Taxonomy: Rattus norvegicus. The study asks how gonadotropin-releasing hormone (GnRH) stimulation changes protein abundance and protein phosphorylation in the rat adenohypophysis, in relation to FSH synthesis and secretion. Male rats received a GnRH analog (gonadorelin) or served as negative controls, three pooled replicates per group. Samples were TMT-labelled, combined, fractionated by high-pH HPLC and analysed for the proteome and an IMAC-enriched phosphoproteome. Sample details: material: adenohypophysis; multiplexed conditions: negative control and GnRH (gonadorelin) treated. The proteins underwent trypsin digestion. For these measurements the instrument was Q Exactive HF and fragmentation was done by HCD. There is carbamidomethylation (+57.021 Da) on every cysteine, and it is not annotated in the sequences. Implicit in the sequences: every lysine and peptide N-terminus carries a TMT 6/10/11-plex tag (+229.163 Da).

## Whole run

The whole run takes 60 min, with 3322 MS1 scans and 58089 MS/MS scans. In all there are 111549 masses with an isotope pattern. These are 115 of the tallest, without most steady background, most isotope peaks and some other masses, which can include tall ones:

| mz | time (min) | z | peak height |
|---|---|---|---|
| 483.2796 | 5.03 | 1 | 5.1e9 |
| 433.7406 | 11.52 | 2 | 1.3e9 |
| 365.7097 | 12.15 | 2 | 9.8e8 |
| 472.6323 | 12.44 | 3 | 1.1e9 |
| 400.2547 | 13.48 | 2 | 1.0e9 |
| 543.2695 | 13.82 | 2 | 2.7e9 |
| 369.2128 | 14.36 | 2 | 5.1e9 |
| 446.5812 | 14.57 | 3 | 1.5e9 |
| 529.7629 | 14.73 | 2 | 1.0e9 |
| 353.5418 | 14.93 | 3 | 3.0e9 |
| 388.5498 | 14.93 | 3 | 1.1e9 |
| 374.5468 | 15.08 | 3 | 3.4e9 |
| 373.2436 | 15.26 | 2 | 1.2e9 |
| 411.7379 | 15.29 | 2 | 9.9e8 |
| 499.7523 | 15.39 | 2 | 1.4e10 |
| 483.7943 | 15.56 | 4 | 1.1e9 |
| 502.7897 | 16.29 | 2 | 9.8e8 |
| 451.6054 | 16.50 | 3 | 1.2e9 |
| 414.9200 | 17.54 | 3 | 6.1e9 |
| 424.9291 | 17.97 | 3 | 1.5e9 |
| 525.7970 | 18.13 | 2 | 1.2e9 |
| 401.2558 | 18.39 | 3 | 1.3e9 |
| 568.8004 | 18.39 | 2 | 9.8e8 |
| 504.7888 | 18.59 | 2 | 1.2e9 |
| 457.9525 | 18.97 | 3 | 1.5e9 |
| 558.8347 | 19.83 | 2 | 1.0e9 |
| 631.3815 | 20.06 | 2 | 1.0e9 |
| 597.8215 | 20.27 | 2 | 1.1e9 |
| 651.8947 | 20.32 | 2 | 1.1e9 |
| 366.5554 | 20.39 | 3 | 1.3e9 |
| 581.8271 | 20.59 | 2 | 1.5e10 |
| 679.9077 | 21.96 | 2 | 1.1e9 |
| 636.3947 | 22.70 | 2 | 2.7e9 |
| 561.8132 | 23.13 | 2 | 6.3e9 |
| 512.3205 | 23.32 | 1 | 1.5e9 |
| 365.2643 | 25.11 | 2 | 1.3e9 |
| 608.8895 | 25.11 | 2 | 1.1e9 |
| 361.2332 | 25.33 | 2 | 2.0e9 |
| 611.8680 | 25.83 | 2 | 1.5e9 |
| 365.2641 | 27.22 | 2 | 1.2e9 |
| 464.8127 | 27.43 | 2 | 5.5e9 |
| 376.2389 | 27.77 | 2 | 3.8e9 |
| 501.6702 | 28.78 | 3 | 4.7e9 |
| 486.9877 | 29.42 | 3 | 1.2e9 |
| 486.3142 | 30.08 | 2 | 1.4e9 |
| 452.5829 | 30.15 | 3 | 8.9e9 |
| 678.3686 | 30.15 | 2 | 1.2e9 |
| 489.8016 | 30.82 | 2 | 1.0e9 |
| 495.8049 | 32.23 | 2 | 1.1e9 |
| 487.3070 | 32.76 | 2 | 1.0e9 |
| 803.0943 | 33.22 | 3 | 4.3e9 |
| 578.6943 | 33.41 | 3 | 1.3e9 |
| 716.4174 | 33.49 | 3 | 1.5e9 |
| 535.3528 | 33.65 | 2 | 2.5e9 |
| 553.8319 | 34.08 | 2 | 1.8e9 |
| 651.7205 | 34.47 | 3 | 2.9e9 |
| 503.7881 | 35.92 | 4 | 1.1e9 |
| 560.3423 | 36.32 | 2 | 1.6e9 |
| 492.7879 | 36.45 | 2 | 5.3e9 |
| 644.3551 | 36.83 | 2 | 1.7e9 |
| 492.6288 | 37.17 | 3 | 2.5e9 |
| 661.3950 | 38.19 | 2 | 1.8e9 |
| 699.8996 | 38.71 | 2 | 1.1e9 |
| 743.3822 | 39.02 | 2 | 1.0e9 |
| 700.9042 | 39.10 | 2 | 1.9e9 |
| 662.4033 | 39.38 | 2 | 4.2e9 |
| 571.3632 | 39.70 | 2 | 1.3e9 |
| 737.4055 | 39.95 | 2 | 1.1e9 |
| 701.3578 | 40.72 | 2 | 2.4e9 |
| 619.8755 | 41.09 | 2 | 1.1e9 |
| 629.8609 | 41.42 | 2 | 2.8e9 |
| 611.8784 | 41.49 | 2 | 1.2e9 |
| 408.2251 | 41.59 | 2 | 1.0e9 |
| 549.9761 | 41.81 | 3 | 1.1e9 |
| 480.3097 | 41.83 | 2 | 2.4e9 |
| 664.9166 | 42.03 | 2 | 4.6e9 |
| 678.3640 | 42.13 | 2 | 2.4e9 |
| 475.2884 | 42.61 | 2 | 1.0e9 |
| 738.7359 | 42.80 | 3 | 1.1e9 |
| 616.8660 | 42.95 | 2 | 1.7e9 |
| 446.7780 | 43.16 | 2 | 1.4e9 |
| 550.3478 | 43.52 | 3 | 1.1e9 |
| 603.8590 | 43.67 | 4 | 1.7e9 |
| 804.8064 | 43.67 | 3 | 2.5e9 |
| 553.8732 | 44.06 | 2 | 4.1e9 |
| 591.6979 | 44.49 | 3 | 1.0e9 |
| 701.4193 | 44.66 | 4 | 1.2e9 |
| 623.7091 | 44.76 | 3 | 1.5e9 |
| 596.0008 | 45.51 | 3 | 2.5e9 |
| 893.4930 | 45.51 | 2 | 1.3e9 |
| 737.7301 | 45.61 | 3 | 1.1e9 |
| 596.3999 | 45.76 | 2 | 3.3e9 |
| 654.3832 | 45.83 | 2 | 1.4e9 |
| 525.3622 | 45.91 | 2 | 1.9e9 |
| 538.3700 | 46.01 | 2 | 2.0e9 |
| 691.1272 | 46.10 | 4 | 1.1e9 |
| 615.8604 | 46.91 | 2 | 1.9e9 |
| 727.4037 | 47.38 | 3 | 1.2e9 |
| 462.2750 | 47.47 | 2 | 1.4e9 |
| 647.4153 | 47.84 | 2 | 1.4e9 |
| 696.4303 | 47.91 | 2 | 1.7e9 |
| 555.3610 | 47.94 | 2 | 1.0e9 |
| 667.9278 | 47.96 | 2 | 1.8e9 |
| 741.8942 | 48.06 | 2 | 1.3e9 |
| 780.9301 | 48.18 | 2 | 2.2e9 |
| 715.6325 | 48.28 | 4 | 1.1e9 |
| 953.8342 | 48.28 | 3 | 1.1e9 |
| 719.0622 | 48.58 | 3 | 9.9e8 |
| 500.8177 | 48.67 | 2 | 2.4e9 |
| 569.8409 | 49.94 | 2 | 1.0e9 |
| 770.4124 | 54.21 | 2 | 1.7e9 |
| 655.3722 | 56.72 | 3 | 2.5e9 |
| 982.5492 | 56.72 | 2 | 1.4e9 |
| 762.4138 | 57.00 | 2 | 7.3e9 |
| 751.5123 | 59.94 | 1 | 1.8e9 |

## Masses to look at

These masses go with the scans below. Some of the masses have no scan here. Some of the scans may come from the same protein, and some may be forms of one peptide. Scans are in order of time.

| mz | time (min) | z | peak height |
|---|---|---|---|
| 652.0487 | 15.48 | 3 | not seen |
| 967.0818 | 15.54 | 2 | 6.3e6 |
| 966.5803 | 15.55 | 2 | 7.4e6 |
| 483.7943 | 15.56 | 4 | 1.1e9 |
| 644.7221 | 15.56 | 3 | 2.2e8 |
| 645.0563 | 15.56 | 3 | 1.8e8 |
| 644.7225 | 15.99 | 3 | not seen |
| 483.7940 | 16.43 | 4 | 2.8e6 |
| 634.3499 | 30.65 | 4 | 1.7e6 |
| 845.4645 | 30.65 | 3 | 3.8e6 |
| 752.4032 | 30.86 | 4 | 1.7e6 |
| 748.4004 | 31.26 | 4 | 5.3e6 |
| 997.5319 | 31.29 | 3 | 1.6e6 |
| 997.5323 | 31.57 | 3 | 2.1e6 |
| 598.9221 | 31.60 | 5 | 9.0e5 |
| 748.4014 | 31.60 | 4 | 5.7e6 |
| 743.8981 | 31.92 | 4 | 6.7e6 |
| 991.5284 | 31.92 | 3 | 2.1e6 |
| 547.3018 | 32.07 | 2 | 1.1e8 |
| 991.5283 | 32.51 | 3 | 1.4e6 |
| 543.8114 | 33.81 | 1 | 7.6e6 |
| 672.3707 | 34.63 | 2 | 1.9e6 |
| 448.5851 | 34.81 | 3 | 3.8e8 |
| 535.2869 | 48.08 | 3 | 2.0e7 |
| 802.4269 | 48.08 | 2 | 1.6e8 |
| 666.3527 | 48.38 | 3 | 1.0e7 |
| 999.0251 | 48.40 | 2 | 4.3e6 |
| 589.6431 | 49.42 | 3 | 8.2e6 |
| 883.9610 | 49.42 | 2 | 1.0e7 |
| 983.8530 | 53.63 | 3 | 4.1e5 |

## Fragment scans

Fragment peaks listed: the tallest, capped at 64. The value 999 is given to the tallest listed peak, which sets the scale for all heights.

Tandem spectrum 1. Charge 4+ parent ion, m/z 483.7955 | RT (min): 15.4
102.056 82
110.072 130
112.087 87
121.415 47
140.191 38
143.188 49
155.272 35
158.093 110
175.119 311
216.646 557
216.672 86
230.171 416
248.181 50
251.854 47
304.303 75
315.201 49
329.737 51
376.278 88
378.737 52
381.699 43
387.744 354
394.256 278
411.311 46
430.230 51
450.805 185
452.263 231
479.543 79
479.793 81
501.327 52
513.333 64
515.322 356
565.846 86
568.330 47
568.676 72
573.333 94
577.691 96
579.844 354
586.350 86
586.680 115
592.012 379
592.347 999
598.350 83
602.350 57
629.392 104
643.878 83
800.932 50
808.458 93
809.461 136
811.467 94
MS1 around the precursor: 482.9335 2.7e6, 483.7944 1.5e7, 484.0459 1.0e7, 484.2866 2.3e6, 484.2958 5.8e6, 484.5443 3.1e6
Fragment ions: 175.119 -> y1, 387.744 -> y4++, 452.263 -> y5++, 573.333 -> y7++, 329.737 -> b2++, 394.256 -> b3++, 450.805 -> b4++, 515.322 -> b5++, 579.844 -> b6++, 643.878 -> b7++, 586.680 -> b9+++, 158.093 -> y1-NH3, 629.392 -> y3-NH3, 315.201 -> y3-NH3++, 479.543 -> parent-NH3++++, 102.056 -> imm(E), 112.087 -> imm(R-NH3), 230.171 -> tag ion, 479.793 -> parent-NH3++++ isotope
Candidates, best first:
- AKEIEEQNKR (99%)
Source protein: Prolactin (Prl, P01237)

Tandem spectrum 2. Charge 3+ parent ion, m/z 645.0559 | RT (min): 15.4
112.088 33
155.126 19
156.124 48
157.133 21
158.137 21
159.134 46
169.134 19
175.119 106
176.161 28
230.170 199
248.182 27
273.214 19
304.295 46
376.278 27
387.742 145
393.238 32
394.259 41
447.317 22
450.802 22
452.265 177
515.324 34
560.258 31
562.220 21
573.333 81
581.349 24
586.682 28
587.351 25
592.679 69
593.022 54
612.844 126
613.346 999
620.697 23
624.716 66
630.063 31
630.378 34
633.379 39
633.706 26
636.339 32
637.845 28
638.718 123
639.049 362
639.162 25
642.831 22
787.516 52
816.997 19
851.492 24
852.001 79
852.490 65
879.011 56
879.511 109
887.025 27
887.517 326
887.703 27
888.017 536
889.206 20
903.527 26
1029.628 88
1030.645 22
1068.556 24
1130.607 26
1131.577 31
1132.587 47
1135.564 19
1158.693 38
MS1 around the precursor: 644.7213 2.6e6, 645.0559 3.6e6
Fragment ions: 175.119 -> y1, 387.742 -> y4++, 903.527 -> y5, 452.265 -> y5++, 573.333 -> y7++, 637.845 -> y8++, 787.516 -> b3, 394.259 -> b3++, 450.802 -> b4++, 1029.628 -> b5, 515.324 -> b5++, 1158.693 -> b6, 879.511 -> b9++, 273.214 -> a1, 638.718 -> parent-H2O+++, 639.049 -> parent-NH3+++, 112.088 -> imm(R-NH3), 230.170 -> tag ion
Candidates, best first:
- AKEIEEQNKR picked at isotope +1 (95%)
Source protein: Prolactin (Prl, P01237)

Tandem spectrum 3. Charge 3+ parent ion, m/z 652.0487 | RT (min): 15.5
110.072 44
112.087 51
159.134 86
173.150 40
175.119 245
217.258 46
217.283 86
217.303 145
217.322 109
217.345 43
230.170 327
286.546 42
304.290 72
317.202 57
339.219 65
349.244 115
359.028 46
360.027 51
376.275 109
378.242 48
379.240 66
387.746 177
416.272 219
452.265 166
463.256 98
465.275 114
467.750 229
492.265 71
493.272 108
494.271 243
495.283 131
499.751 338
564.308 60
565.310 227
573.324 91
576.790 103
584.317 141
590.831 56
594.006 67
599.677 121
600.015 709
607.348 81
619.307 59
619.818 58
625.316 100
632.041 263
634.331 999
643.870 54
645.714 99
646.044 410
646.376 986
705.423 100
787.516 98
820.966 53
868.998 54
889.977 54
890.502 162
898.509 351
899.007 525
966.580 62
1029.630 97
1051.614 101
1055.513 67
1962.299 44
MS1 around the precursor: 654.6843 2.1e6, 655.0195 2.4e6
Fragment ions: none
Candidates, best first: no reliable match

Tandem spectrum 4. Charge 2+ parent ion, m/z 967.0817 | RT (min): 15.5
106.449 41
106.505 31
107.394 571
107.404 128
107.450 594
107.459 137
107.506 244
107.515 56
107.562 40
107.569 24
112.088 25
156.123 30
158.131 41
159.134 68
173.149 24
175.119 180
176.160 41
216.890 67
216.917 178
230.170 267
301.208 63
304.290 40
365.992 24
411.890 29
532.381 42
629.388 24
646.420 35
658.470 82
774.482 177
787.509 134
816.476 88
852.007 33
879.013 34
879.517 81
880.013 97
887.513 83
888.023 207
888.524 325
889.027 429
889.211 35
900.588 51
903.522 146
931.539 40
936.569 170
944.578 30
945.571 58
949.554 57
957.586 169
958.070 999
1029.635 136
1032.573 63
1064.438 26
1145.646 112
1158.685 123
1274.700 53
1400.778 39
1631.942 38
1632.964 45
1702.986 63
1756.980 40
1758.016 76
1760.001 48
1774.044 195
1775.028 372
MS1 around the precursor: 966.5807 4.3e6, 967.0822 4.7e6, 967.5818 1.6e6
Fragment ions: 175.119 -> y1, 532.381 -> y2, 646.420 -> y3, 774.482 -> y4, 903.522 -> y5, 1032.573 -> y6, 1145.646 -> y7, 1274.700 -> y8, 1631.942 -> y9, 816.476 -> y9++, 301.208 -> b1, 658.470 -> b2, 787.509 -> b3, 900.588 -> b4, 1029.635 -> b5, 1158.685 -> b6, 1400.778 -> b8, 1758.016 -> b9, 879.517 -> b9++, 629.388 -> y3-NH3, 957.586 -> parent-H2O++, 958.070 -> parent-NH3++, 112.088 -> imm(R-NH3), 230.170 -> tag ion, 880.013 -> b9++ isotope
Candidates, best first:
- AKEIEEQNKR picked at isotope +1 (99%)
Source protein: Prolactin (Prl, P01237)

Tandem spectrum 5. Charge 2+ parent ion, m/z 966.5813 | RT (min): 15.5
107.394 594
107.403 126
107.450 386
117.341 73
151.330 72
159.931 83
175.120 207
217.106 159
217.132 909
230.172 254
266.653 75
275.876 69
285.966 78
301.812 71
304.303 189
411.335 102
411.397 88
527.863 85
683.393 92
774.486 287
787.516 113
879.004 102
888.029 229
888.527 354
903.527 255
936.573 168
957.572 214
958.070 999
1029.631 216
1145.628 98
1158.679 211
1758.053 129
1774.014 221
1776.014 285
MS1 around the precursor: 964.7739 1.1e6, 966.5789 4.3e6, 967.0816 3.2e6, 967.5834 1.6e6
Fragment ions: 175.120 -> y1, 774.486 -> y4, 903.527 -> y5, 1145.628 -> y7, 787.516 -> b3, 1029.631 -> b5, 1158.679 -> b6, 1758.053 -> b9, 957.572 -> parent-H2O++, 958.070 -> parent-NH3++, 230.172 -> tag ion
Candidates, best first:
- AKEIEEQNKR (90%)
Source protein: Prolactin (Prl, P01237)

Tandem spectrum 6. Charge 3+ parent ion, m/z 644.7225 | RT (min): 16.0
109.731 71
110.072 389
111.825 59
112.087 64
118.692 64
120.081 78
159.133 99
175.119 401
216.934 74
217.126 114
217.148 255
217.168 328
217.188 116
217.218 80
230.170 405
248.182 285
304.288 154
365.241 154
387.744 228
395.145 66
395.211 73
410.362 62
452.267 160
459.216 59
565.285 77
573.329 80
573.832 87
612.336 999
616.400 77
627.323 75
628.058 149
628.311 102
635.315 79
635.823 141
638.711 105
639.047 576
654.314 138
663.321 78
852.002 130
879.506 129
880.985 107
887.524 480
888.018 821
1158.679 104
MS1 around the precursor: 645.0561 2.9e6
The same neutral mass as scan 1, in a different charge state. The peaks in common include that scan's y1, y4++, y5++ and y7++.
Fragment ions: 175.119 -> y1, 387.744 -> y4++, 452.267 -> y5++, 573.329 -> y7++, 1158.679 -> b6, 639.047 -> parent-NH3+++, 112.087 -> imm(R-NH3), 230.170 -> tag ion, 573.832 -> y7++ isotope
Candidates, best first:
- AKEIEEQNKR (90%)
Source protein: Prolactin (Prl, P01237)

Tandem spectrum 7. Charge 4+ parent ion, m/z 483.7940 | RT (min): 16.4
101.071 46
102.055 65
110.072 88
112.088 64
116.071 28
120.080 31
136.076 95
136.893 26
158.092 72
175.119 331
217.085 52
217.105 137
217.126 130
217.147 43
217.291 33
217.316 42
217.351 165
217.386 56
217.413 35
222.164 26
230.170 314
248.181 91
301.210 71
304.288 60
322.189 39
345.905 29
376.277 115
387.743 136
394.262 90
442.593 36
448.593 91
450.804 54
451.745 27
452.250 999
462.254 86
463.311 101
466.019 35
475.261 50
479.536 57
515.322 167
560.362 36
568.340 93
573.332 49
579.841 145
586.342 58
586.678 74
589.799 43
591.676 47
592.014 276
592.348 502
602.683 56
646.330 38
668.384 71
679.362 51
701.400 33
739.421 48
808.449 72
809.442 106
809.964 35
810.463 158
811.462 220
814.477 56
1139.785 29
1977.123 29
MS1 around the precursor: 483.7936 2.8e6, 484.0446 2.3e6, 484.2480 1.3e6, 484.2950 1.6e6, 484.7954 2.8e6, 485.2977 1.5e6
The same neutral mass as scan 6, in a different charge state and at about the same time. Shared peaks include scan 6's y1, y4++ and y7++.
Fragment ions: 175.119 -> y1, 387.743 -> y4++, 573.332 -> y7++, 301.210 -> b1, 394.262 -> b3++, 450.804 -> b4++, 515.322 -> b5++, 579.841 -> b6++, 586.678 -> b9+++, 158.092 -> y1-NH3, 479.536 -> parent-NH3++++, 101.071 -> imm(Q), 102.055 -> imm(E), 112.088 -> imm(R-NH3), 230.170 -> tag ion
Candidates, best first:
- AKEIEEQNKR (99%)
Source protein: Prolactin (Prl, P01237)

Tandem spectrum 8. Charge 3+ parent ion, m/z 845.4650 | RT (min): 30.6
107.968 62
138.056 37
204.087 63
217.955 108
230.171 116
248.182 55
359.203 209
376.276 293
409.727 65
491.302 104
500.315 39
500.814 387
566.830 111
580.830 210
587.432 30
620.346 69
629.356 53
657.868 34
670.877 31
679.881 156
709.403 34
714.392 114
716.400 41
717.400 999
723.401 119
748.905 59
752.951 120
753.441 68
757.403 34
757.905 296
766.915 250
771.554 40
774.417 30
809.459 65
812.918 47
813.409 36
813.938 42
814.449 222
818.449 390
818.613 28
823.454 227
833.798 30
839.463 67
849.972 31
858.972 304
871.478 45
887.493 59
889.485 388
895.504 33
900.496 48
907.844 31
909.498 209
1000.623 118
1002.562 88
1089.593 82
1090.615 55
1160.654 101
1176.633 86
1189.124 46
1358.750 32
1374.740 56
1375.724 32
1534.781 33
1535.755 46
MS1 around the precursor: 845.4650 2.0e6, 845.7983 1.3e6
Fragment ions: 376.276 -> y1, 491.302 -> y2, 620.346 -> y3, 717.400 -> y4, 359.203 -> y4++, 818.449 -> y5, 409.727 -> y5++, 889.485 -> y6, 1002.562 -> y7, 1089.593 -> y8, 1176.633 -> y9, 1374.740 -> y11, 587.432 -> b1, 771.554 -> b3, 1000.623 -> b5, 500.814 -> b5++, 1160.654 -> b6, 580.830 -> b6++, 629.356 -> b7++, 1358.750 -> b8, 679.881 -> b8++, 723.401 -> b9++, 766.915 -> b10++, 823.454 -> b11++, 858.972 -> b12++, 909.498 -> b13++, 871.478 -> y6-H2O, 670.877 -> b8-H2O++, 714.392 -> b9-H2O++, 757.905 -> b10-H2O++, 814.449 -> b11-H2O++, 849.972 -> b12-H2O++, 900.496 -> b13-H2O++, 839.463 -> parent-H2O+++, 230.171 -> tag ion
Candidates, best first:
- KAINDCPTSSLATPEDK (99%)
Source protein: Prolactin (Prl, P01237)

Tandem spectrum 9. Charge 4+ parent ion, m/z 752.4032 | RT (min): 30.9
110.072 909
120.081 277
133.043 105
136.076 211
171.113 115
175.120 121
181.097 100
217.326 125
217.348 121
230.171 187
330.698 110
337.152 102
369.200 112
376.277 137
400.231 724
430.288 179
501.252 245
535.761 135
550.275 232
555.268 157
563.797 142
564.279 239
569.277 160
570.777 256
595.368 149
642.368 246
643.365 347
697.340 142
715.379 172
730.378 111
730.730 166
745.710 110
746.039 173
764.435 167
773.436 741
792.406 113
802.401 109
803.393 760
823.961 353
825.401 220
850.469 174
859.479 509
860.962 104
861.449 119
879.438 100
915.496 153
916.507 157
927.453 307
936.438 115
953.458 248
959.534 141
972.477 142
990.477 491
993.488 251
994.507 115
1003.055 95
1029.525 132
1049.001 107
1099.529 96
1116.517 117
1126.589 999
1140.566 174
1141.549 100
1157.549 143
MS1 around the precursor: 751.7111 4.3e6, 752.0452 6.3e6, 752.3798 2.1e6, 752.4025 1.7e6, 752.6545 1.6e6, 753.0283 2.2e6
Fragment ions: 376.277 -> y1, 595.368 -> y6++, 916.507 -> y12++, 643.365 -> b4, 803.393 -> b5, 1157.549 -> b9-H2O, 133.043 -> imm(C(cam)), 230.171 -> tag ion
Candidates, best first:
- AINDCPTSSLATP[+15.9949]EDKEQAQK (35%)
Source protein: Prolactin (Prl, P01237), if the peptide is right

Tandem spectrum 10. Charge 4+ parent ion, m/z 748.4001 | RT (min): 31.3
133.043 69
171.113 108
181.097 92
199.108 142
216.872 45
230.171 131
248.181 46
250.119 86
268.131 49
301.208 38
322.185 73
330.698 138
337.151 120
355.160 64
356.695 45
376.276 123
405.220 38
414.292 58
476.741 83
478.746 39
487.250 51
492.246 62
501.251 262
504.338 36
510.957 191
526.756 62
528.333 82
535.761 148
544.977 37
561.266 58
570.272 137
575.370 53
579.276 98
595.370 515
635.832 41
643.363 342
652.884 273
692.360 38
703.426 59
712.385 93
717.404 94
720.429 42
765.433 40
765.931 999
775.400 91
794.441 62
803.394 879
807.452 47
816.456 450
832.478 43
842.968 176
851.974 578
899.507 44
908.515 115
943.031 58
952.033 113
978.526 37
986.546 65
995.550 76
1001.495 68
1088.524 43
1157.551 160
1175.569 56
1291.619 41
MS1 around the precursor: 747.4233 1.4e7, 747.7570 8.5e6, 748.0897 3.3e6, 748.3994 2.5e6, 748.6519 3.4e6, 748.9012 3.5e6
Fragment ions: 376.276 -> y1, 504.338 -> y2, 575.370 -> y3, 703.426 -> y4, 832.478 -> y5, 595.370 -> y6++, 652.884 -> y7++, 717.404 -> y8++, 765.931 -> y9++, 510.957 -> y9+++, 816.456 -> y10++, 851.974 -> y11++, 908.515 -> y12++, 952.033 -> y13++, 995.550 -> y14++, 301.208 -> b1, 414.292 -> b2, 528.333 -> b3, 643.363 -> b4, 803.394 -> b5, 1001.495 -> b7, 1088.524 -> b8, 1175.569 -> b9, 807.452 -> y10-H2O++, 842.968 -> y11-H2O++, 899.507 -> y12-H2O++, 943.031 -> y13-H2O++, 986.546 -> y14-H2O++, 1157.551 -> b9-H2O, 775.400 -> a5, 171.113 -> int(PT-CO), 181.097 -> int(PT-H2O), 199.108 -> int(PT), 133.043 -> imm(C(cam)), 230.171 -> tag ion
Candidates, best first:
- AINDCPTSSLATPEDKEQAQK (99%)
Source protein: Prolactin (Prl, P01237)

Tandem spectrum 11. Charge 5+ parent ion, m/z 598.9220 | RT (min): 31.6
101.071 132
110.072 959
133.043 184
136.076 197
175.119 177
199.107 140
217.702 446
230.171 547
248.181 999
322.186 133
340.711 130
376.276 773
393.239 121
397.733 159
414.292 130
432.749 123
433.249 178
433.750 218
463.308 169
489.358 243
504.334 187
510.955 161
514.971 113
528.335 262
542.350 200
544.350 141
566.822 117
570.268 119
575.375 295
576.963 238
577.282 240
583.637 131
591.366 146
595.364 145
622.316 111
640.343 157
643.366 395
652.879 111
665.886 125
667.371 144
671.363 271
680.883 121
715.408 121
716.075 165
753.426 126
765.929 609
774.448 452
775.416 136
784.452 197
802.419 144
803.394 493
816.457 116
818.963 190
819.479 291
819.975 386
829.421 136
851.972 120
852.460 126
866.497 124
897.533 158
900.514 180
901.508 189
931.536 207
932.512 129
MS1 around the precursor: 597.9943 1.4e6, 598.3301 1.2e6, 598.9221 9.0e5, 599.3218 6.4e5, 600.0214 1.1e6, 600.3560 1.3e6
Same neutral mass as scan 10, at another charge and at about the same time. The peaks in common include scan 10's y2, y3, y6++, y7++, y9++, y9+++, y10++ and y11++.
Fragment ions: 376.276 -> y1, 504.334 -> y2, 575.375 -> y3, 595.364 -> y6++, 652.879 -> y7++, 765.929 -> y9++, 510.955 -> y9+++, 816.457 -> y10++, 851.972 -> y11++, 414.292 -> b2, 528.335 -> b3, 643.366 -> b4, 803.394 -> b5, 101.071 -> imm(Q), 133.043 -> imm(C(cam)), 230.171 -> tag ion
Candidates, best first:
- AINDCPTSSLATPEDKEQAQK (99%)
Source protein: Prolactin (Prl, P01237)

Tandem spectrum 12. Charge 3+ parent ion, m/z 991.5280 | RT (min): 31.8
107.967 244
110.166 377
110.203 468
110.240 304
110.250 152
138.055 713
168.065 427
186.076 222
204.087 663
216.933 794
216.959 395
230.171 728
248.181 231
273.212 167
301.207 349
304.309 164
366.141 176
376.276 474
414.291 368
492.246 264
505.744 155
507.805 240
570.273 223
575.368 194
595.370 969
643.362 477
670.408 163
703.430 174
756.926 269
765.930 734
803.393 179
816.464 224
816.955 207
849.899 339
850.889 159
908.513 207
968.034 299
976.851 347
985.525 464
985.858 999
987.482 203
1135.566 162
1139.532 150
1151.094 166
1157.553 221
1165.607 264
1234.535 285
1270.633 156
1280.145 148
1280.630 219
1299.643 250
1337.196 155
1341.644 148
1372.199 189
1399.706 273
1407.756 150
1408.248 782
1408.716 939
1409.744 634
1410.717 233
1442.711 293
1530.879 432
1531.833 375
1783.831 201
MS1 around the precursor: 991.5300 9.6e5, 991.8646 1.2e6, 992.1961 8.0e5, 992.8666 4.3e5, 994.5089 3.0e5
Relative to scan 10, this peptide measures about 18.01 Da lighter. Shared peaks include scan 10's b5, y1, y3, y4, y6++, y9++, y10++ and y12++. Shifted by that mass: scan 10's b9 to 1157.553.
Fragment ions: 376.276 -> y1, 575.368 -> y3, 703.430 -> y4, 595.370 -> y6++, 765.930 -> y9++, 816.464 -> y10++, 908.513 -> y12++, 1165.607 -> y17++, 1280.145 -> y19++, 301.207 -> b1, 414.291 -> b2, 643.362 -> b4, 803.393 -> b5, 1157.553 -> b9, 1270.633 -> b10, 1442.711 -> b12, 1783.831 -> b15, 1135.566 -> b17++, 756.926 -> y9-H2O++, 1139.532 -> b9-H2O, 273.212 -> a1, 985.525 -> parent-H2O+++, 985.858 -> parent-NH3+++, 230.171 -> tag ion
Candidates, best first:
- AINDCPT[-18.0106]SSLATPEDKEQAQK (70%)
- AINDCPTSS[-18.0106]LATPEDKEQAQK (10%)
- AINDCPTS[-18.0106]SLATPEDKEQAQK (10%)
Positional isomers that this scan does not fully resolve.
Source protein: Prolactin (Prl, P01237)

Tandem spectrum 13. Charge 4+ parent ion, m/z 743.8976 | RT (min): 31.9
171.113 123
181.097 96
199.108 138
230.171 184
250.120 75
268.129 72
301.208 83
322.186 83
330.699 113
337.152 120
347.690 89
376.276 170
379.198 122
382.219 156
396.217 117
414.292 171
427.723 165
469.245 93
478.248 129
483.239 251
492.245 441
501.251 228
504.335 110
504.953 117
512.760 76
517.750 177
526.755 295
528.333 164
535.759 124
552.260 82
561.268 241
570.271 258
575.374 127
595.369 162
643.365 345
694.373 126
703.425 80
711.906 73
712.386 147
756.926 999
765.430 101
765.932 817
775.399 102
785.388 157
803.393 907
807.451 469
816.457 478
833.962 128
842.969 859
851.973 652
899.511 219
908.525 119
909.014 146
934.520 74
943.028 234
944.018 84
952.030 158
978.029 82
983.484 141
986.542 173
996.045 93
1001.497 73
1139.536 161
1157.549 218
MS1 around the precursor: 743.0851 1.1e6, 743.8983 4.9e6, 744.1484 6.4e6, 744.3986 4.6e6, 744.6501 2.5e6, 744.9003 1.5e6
Compared with scan 10, the neutral mass is about 18.01 Da lighter. The peaks in common include that scan's y2, y3, y4, y6++, y9++, y10++, y11++ and y13++. Moved by the same mass, divided by the ion's charge: scan 10's b9 to 1157.549, y14++ to 986.542.
Fragment ions: 376.276 -> y1, 504.335 -> y2, 575.374 -> y3, 703.425 -> y4, 595.369 -> y6++, 765.932 -> y9++, 816.457 -> y10++, 851.973 -> y11++, 952.030 -> y13++, 986.542 -> y14++, 301.208 -> b1, 414.292 -> b2, 528.333 -> b3, 643.365 -> b4, 803.393 -> b5, 1001.497 -> b7, 1157.549 -> b9, 756.926 -> y9-H2O++, 807.451 -> y10-H2O++, 842.969 -> y11-H2O++, 899.511 -> y12-H2O++, 943.028 -> y13-H2O++, 978.029 -> y14-NH3++, 785.388 -> b5-H2O, 983.484 -> b7-H2O, 1139.536 -> b9-H2O, 775.399 -> a5, 171.113 -> int(PT-CO), 181.097 -> int(PT-H2O), 199.108 -> int(PT), 250.120 -> int(PTS[-18.0106]-H2O), 268.129 -> int(PTS[-18.0106]), 230.171 -> tag ion
Candidates, best first:
- AINDCPTS[-18.0106]SLATPEDKEQAQK (50%)
- AINDCPTSS[-18.0106]LATPEDKEQAQK (20%)
- AINDCPTSSLAT[-18.0106]PEDKEQAQK (5%)
Positional isomers that this scan does not fully resolve.
Source protein: Prolactin (Prl, P01237), if the peptide is right

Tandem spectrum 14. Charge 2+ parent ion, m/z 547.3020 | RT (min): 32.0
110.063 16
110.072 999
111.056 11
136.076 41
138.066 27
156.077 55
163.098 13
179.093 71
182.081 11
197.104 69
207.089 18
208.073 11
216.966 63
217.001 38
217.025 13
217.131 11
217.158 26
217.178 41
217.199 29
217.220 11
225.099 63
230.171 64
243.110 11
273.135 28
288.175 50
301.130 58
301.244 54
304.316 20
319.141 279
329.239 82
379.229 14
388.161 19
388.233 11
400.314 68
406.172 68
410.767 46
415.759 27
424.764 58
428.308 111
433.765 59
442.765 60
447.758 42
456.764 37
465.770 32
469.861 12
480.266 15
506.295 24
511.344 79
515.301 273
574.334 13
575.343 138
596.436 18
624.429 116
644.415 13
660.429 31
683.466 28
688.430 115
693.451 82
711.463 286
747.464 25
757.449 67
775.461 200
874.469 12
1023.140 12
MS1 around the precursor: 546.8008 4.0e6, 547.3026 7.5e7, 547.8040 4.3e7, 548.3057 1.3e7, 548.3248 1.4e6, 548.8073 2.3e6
Fragment ions: 182.081 -> y1, 319.141 -> y2, 406.172 -> y3, 329.239 -> b1, 428.308 -> b2, 575.343 -> b3, 688.430 -> b4, 775.461 -> b5, 456.764 -> b6++, 301.130 -> y2-H2O, 388.161 -> y3-H2O, 511.344 -> b3-CH4SO, 624.429 -> b4-CH4SO, 711.463 -> b5-CH4SO, 757.449 -> b5-H2O, 447.758 -> b6-H2O++, 301.244 -> a1, 400.314 -> a2, 660.429 -> a4, 747.464 -> a5, 515.301 -> parent-CH4SO++, 197.104 -> int(SH-CO), 207.089 -> int(SH-H2O), 225.099 -> int(SH), 110.072 -> imm(H), 136.076 -> imm(Y), 230.171 -> tag ion
Candidates, best first:
- VVM[+15.9949]LSHY (99%)
Source protein: Prolactin (Prl, P01237)

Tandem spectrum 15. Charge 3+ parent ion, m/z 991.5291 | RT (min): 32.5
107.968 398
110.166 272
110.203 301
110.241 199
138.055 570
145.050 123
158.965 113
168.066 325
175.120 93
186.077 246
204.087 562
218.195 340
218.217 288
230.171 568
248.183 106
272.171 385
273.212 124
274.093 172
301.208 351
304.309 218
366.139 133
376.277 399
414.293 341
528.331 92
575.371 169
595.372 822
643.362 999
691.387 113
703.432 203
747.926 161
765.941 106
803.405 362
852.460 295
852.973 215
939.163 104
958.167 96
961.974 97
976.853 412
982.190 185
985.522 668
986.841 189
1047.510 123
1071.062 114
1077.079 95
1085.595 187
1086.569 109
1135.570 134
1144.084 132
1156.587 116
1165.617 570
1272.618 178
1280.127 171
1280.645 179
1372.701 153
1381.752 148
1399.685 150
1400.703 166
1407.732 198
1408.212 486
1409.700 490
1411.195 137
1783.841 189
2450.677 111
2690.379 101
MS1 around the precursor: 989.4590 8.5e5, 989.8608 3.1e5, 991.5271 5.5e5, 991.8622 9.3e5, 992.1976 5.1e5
Fragment ions: 376.277 -> y1, 575.371 -> y3, 703.432 -> y4, 595.372 -> y6++, 765.941 -> y9++, 1085.595 -> y16++, 1165.617 -> y17++, 1280.127 -> y19++, 301.208 -> b1, 414.293 -> b2, 528.331 -> b3, 643.362 -> b4, 803.405 -> b5, 1783.841 -> b15, 1071.062 -> b16++, 1135.570 -> b17++, 1077.079 -> y16-NH3++, 1156.587 -> y17-H2O++, 273.212 -> a1, 985.522 -> parent-H2O+++, 230.171 -> tag ion
Candidates, best first:
- AINDCPTSSLAT[-18.0106]PEDKEQAQK (30%)
- AINDCPT[-18.0106]SSLATPEDKEQAQK (25%)
- AINDCPTS[-18.0106]SLATPEDKEQAQK (15%)
- AINDCPTSS[-18.0106]LATPEDKEQAQK (15%)
Positional isomers that this scan does not fully resolve.
Source protein: Prolactin (Prl, P01237)

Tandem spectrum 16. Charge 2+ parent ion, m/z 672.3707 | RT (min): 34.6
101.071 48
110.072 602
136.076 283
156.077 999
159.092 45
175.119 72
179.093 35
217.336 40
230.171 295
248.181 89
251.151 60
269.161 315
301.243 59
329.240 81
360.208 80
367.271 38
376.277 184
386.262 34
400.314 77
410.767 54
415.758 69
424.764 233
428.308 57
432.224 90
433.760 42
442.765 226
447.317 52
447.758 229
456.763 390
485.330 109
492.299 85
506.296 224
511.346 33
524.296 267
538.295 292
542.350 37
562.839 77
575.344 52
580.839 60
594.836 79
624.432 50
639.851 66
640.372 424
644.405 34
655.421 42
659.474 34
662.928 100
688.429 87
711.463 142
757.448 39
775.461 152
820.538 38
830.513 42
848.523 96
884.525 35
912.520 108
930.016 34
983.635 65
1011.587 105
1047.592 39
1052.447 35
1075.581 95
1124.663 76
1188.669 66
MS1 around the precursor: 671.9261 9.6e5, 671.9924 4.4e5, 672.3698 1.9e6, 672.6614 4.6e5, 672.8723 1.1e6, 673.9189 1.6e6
Compared with scan 14, the neutral mass is about 250.14 Da heavier. Recurring here: scan 14's b1, b2, b3, b4, b5 and b6++. Moved by the same mass: scan 14's y1 to 432.224 (y3 here).
Fragment ions: 156.077 -> y1, 269.161 -> y2, 432.224 -> y3, 329.240 -> b1, 428.308 -> b2, 575.344 -> b3, 688.429 -> b4, 775.461 -> b5, 912.520 -> b6, 456.763 -> b6++, 1075.581 -> b7, 538.295 -> b7++, 1188.669 -> b8, 594.836 -> b8++, 251.151 -> y2-H2O, 511.346 -> b3-CH4SO, 624.432 -> b4-CH4SO, 711.463 -> b5-CH4SO, 757.448 -> b5-H2O, 848.523 -> b6-CH4SO, 447.758 -> b6-H2O++, 1011.587 -> b7-CH4SO, 1124.663 -> b8-CH4SO, 301.243 -> a1, 400.314 -> a2, 884.525 -> a6, 1047.592 -> a7, 640.372 -> parent-CH4SO++, 110.072 -> imm(H), 136.076 -> imm(Y), 230.171 -> tag ion
Candidates, best first:
- VVM[+15.9949]LSHYIH (99%)
Source protein: Prolactin (Prl, P01237)

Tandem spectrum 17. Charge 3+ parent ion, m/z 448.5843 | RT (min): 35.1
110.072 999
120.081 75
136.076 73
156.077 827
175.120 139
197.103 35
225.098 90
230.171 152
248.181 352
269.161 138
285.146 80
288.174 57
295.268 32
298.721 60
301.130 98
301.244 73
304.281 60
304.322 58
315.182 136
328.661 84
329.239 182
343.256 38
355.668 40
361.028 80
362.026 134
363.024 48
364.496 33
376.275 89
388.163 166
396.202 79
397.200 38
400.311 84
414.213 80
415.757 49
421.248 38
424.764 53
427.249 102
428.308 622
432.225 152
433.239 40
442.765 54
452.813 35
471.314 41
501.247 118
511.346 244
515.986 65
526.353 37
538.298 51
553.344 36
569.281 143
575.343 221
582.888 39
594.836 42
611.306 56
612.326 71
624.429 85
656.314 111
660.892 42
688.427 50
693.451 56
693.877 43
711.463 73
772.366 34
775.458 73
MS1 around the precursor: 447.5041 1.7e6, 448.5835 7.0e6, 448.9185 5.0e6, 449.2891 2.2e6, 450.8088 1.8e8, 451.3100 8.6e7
Same neutral mass as scan 16, at another charge. The peaks in common include that scan's b3, b4, b5, b7++, b8++, y1, y2 and y3.
Fragment ions: 156.077 -> y1, 269.161 -> y2, 432.225 -> y3, 569.281 -> y4, 285.146 -> y4++, 656.314 -> y5, 328.661 -> y5++, 329.239 -> b1, 428.308 -> b2, 575.343 -> b3, 688.427 -> b4, 775.458 -> b5, 538.298 -> b7++, 594.836 -> b8++, 414.213 -> y3-H2O, 511.346 -> b3-CH4SO, 624.429 -> b4-CH4SO, 711.463 -> b5-CH4SO, 301.244 -> a1, 400.311 -> a2, 427.249 -> parent-CH4SO+++, 197.103 -> int(SH-CO), 225.098 -> int(SH), 301.130 -> int(HY), 388.163 -> int(SHY), 501.247 -> int(LSHY), 110.072 -> imm(H), 136.076 -> imm(Y), 230.171 -> tag ion
Candidates, best first:
- VVM[+15.9949]LSHYIH (99%)
Source protein: Prolactin (Prl, P01237)

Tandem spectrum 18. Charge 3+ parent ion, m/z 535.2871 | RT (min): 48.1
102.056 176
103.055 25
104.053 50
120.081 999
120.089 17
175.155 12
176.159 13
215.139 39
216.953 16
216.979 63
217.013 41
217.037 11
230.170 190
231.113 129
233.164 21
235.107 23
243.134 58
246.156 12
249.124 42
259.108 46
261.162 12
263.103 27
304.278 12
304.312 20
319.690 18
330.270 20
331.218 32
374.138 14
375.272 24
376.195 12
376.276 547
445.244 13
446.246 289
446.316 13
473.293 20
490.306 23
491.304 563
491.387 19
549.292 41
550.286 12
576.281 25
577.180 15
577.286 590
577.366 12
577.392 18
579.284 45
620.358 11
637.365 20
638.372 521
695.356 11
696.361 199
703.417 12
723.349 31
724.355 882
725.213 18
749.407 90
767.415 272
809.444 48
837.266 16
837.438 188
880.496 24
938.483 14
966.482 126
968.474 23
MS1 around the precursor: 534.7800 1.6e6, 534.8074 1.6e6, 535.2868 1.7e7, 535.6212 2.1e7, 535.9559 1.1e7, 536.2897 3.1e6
Fragment ions: 376.276 -> y1, 491.304 -> y2, 246.156 -> y2++, 638.372 -> y3, 319.690 -> y3++, 767.415 -> y4, 880.496 -> y5, 331.218 -> b1, 446.246 -> b2, 577.286 -> b3, 724.355 -> b4, 837.438 -> b5, 966.482 -> b6, 473.293 -> y2-H2O, 620.358 -> y3-H2O, 749.407 -> y4-H2O, 549.292 -> a3, 696.361 -> a4, 809.444 -> a5, 938.483 -> a6, 215.139 -> int(IE-CO), 233.164 -> int(FI-CO), 235.107 -> int(FD-CO), 243.134 -> int(IE), 261.162 -> int(FI), 263.103 -> int(FD), 102.056 -> imm(E), 104.053 -> imm(M), 120.081 -> imm(F), 230.170 -> tag ion
Candidates, best first:
- TDMFIEFDK (99%)
Source protein: Prolactin (Prl, P01237)

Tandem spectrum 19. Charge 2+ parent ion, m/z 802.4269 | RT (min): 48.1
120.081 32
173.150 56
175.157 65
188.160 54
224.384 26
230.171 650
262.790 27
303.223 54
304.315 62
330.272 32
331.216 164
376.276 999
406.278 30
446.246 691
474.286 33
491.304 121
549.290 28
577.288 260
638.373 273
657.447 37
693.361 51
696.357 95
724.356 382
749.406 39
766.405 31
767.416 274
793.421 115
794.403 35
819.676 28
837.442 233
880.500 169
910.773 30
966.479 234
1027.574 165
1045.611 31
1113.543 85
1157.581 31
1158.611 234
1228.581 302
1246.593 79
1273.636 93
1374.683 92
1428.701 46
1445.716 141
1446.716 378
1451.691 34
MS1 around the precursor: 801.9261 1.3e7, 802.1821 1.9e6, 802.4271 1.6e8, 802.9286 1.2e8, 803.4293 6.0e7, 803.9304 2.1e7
Same neutral mass as scan 18, in a different charge state and at about the same time. Recurring here: that scan's b4, b5, b6, y1, y2, y3, y4 and y5.
Fragment ions: 376.276 -> y1, 491.304 -> y2, 638.373 -> y3, 767.416 -> y4, 880.500 -> y5, 1027.574 -> y6, 1158.611 -> y7, 1273.636 -> y8, 331.216 -> b1, 446.246 -> b2, 577.288 -> b3, 724.356 -> b4, 837.442 -> b5, 966.479 -> b6, 1113.543 -> b7, 1228.581 -> b8, 749.406 -> y4-H2O, 303.223 -> a1, 549.290 -> a3, 696.357 -> a4, 793.421 -> parent-H2O++, 120.081 -> imm(F), 230.171 -> tag ion
Candidates, best first:
- TDMFIEFDK (99%)
Source protein: Prolactin (Prl, P01237)

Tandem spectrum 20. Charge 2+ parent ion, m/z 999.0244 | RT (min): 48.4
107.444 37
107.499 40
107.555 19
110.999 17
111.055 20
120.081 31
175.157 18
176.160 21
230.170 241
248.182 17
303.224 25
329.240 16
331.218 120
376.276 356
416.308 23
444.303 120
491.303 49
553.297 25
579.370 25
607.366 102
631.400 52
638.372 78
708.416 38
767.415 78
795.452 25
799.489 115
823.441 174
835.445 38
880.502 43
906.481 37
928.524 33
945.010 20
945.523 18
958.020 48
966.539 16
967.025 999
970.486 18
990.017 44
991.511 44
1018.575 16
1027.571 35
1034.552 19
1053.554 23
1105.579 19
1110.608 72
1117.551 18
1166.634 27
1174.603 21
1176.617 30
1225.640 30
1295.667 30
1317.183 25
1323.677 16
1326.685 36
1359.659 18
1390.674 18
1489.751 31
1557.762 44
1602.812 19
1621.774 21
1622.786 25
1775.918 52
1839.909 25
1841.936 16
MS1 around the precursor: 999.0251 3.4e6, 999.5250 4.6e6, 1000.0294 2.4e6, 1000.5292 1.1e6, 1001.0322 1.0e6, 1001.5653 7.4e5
Compared with scan 18, the neutral mass is about 393.19 Da heavier. Recurring here: that scan's b1, y1, y2, y3, y4 and y5. Shifted by that mass: scan 18's b3 to 970.486 (b6 here), b4 to 1117.551 (b7 here).
Fragment ions: 376.276 -> y1, 491.303 -> y2, 638.372 -> y3, 767.415 -> y4, 880.502 -> y5, 1027.571 -> y6, 1174.603 -> y7, 1390.674 -> y9, 331.218 -> b1, 444.303 -> b2, 607.366 -> b3, 708.416 -> b4, 823.441 -> b5, 970.486 -> b6, 1117.551 -> b7, 1621.774 -> b11, 1110.608 -> y7-CH4SO, 1225.640 -> y8-CH4SO, 1326.685 -> y9-CH4SO, 1489.751 -> y10-CH4SO, 906.481 -> b6-CH4SO, 1053.554 -> b7-CH4SO, 1166.634 -> b8-CH4SO, 1295.667 -> b9-CH4SO, 1557.762 -> b11-CH4SO, 303.224 -> a1, 416.308 -> a2, 579.370 -> a3, 795.452 -> a5, 967.025 -> parent-CH4SO++, 990.017 -> parent-H2O++, 120.081 -> imm(F), 230.170 -> tag ion, 1622.786 -> b11 isotope
Candidates, best first:
- TLYTDM[+15.9949]FIEFDK (99%)
Source protein: Prolactin (Prl, P01237)

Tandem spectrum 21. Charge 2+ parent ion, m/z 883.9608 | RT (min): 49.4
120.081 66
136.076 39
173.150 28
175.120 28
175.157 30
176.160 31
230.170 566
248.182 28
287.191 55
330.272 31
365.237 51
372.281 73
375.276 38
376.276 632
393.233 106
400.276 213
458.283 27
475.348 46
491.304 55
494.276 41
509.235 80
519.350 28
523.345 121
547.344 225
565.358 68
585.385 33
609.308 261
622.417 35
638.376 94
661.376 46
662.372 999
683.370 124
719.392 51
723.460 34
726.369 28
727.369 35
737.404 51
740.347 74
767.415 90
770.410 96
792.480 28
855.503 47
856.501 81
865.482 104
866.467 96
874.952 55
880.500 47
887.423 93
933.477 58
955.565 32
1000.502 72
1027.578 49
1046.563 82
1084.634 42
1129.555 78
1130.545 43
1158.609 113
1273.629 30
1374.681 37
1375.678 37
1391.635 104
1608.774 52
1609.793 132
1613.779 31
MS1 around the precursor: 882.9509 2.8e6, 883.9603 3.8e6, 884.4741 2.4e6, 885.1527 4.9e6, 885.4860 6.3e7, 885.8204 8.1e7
Relative to scan 18, this peptide measures about 163.07 Da heavier. The peaks in common include scan 18's y1, y2, y3, y4 and y5. Moved by the same mass: scan 18's b1 to 494.276 (b2 here), b2 to 609.308 (b3 here), b3 to 740.347 (b4 here), b4 to 887.423 (b5 here), b5 to 1000.502 (b6 here).
Fragment ions: 376.276 -> y1, 491.304 -> y2, 638.376 -> y3, 767.415 -> y4, 880.500 -> y5, 1027.578 -> y6, 1158.609 -> y7, 1273.629 -> y8, 1374.681 -> y9, 393.233 -> b1, 494.276 -> b2, 609.308 -> b3, 740.347 -> b4, 887.423 -> b5, 1000.502 -> b6, 1129.555 -> b7, 1391.635 -> b9, 365.237 -> a1, 874.952 -> parent-H2O++, 120.081 -> imm(F), 136.076 -> imm(Y), 230.170 -> tag ion, 1375.678 -> y9 isotope
Candidates, best first:
- YTDMFIEFDK (99%)
Source protein: Prolactin (Prl, P01237)

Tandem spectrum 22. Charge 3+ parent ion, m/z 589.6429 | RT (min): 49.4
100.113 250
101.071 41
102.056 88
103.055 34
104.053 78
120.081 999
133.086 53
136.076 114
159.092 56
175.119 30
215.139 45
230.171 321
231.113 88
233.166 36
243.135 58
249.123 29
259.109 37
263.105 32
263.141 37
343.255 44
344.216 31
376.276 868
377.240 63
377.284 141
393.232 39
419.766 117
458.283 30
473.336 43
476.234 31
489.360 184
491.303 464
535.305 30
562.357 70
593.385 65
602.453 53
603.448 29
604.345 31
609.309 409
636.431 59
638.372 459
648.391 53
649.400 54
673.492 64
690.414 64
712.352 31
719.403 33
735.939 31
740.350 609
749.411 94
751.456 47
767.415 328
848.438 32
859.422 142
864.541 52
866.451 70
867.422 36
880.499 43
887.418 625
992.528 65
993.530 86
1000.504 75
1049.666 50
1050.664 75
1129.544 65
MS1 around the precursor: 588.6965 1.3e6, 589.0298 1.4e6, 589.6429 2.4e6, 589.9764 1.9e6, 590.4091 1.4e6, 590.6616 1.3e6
Same neutral mass as scan 21, in a different charge state and at about the same time. Shared peaks include scan 21's b5, b6, b7, y1, y2, y3, y4 and y5.
Fragment ions: 376.276 -> y1, 491.303 -> y2, 638.372 -> y3, 767.415 -> y4, 880.499 -> y5, 393.232 -> b1, 609.309 -> b3, 740.350 -> b4, 887.418 -> b5, 1000.504 -> b6, 1129.544 -> b7, 749.411 -> y4-H2O, 712.352 -> a4, 859.422 -> a5, 215.139 -> int(IE-CO), 243.135 -> int(IE), 263.105 -> int(FD), 102.056 -> imm(E), 104.053 -> imm(M), 120.081 -> imm(F), 136.076 -> imm(Y), 230.171 -> tag ion
Candidates, best first:
- YTDMFIEFDK (99%)
Source protein: Prolactin (Prl, P01237)

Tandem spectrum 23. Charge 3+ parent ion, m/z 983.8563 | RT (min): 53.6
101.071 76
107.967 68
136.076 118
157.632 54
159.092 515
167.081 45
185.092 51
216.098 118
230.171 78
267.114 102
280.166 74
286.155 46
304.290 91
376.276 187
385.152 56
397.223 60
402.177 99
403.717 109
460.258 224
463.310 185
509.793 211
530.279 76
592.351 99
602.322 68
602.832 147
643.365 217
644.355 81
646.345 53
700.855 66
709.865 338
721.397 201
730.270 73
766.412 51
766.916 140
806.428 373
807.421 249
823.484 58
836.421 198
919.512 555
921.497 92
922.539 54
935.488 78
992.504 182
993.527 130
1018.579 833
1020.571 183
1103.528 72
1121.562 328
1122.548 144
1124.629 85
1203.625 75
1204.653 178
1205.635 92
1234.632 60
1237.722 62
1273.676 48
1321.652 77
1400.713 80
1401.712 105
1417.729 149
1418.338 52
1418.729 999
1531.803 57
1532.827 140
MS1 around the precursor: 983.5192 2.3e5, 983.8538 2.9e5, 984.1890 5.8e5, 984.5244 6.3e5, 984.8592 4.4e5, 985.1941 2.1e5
Fragment ions: 376.276 -> y1, 463.310 -> y2, 592.351 -> y3, 721.397 -> y4, 836.421 -> y5, 935.488 -> y6, 992.504 -> y7, 1417.729 -> y11, 530.279 -> b3, 643.365 -> b4, 806.428 -> b5, 919.512 -> b6, 1018.579 -> b7, 1204.653 -> b8, 1532.827 -> b11, 1103.528 -> y8-NH3, 1400.713 -> y11-NH3, 700.855 -> y11-NH3++, 1273.676 -> b9-H2O, 167.081 -> int(PS-H2O), 185.092 -> int(PS), 216.098 -> int(SQ), 286.155 -> int(VW), 402.177 -> int(WSQ), 101.071 -> imm(Q), 136.076 -> imm(Y), 159.092 -> imm(W), 230.171 -> tag ion, 1401.712 -> y11-NH3 isotope
Candidates, best first:
- GNEIYLVWSQLPSLQGVDEESK (99%)
Source protein: Prolactin (Prl, P01237)

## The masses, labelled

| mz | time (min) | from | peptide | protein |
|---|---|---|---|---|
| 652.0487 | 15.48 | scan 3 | no label | - |
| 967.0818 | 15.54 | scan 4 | AKEIEEQNKR picked at isotope +1 | Prl |
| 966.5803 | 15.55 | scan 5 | AKEIEEQNKR | Prl |
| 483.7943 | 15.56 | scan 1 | AKEIEEQNKR | Prl |
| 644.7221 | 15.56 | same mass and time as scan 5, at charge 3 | AKEIEEQNKR | Prl |
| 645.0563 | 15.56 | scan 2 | AKEIEEQNKR picked at isotope +1 | Prl |
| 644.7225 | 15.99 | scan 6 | AKEIEEQNKR | Prl |
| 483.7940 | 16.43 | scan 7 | AKEIEEQNKR | Prl |
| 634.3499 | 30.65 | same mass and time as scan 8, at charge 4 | KAINDCPTSSLATPEDK | Prl |
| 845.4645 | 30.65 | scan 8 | KAINDCPTSSLATPEDK | Prl |
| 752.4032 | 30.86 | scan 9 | AINDCPTSSLATP[+15.9949]EDKEQAQK (only a guess) | Prl, if the peptide is right |
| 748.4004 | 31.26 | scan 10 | AINDCPTSSLATPEDKEQAQK | Prl |
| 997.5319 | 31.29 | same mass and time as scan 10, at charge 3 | AINDCPTSSLATPEDKEQAQK | Prl |
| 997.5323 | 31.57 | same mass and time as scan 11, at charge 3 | AINDCPTSSLATPEDKEQAQK | Prl |
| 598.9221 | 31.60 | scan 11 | AINDCPTSSLATPEDKEQAQK | Prl |
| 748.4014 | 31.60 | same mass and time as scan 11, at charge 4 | AINDCPTSSLATPEDKEQAQK | Prl |
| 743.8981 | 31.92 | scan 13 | AINDCPTS[-18.0106]SLATPEDKEQAQK (uncertain) | Prl, if the peptide is right |
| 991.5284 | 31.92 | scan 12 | AINDCPT[-18.0106]SSLATPEDKEQAQK (site uncertain) | Prl |
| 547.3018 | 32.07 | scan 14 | VVM[+15.9949]LSHY | Prl |
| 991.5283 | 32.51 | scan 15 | AINDCPTSSLAT[-18.0106]PEDKEQAQK (site uncertain) | Prl |
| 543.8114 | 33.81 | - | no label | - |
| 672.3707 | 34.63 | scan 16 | VVM[+15.9949]LSHYIH | Prl |
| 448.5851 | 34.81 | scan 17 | VVM[+15.9949]LSHYIH | Prl |
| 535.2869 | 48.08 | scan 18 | TDMFIEFDK | Prl |
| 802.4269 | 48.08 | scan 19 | TDMFIEFDK | Prl |
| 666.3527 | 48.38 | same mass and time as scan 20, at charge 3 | TLYTDM[+15.9949]FIEFDK | Prl |
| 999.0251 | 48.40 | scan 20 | TLYTDM[+15.9949]FIEFDK | Prl |
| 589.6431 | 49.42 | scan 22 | YTDMFIEFDK | Prl |
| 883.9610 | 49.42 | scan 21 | YTDMFIEFDK | Prl |
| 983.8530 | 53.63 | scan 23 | GNEIYLVWSQLPSLQGVDEESK | Prl |

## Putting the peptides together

- Scans 1, 2, 4, 5, 6, 7, 8, 10, 11, 12, 14, 15, 16, 17, 18, 19, 20, 21, 22 and 23: 9 peptides of Prolactin (Prl, P01237). These scans cover residues 49-69, 80-101, 143-152 and 170-191 of its 226 residues. Scans 9 and 13 may belong here too.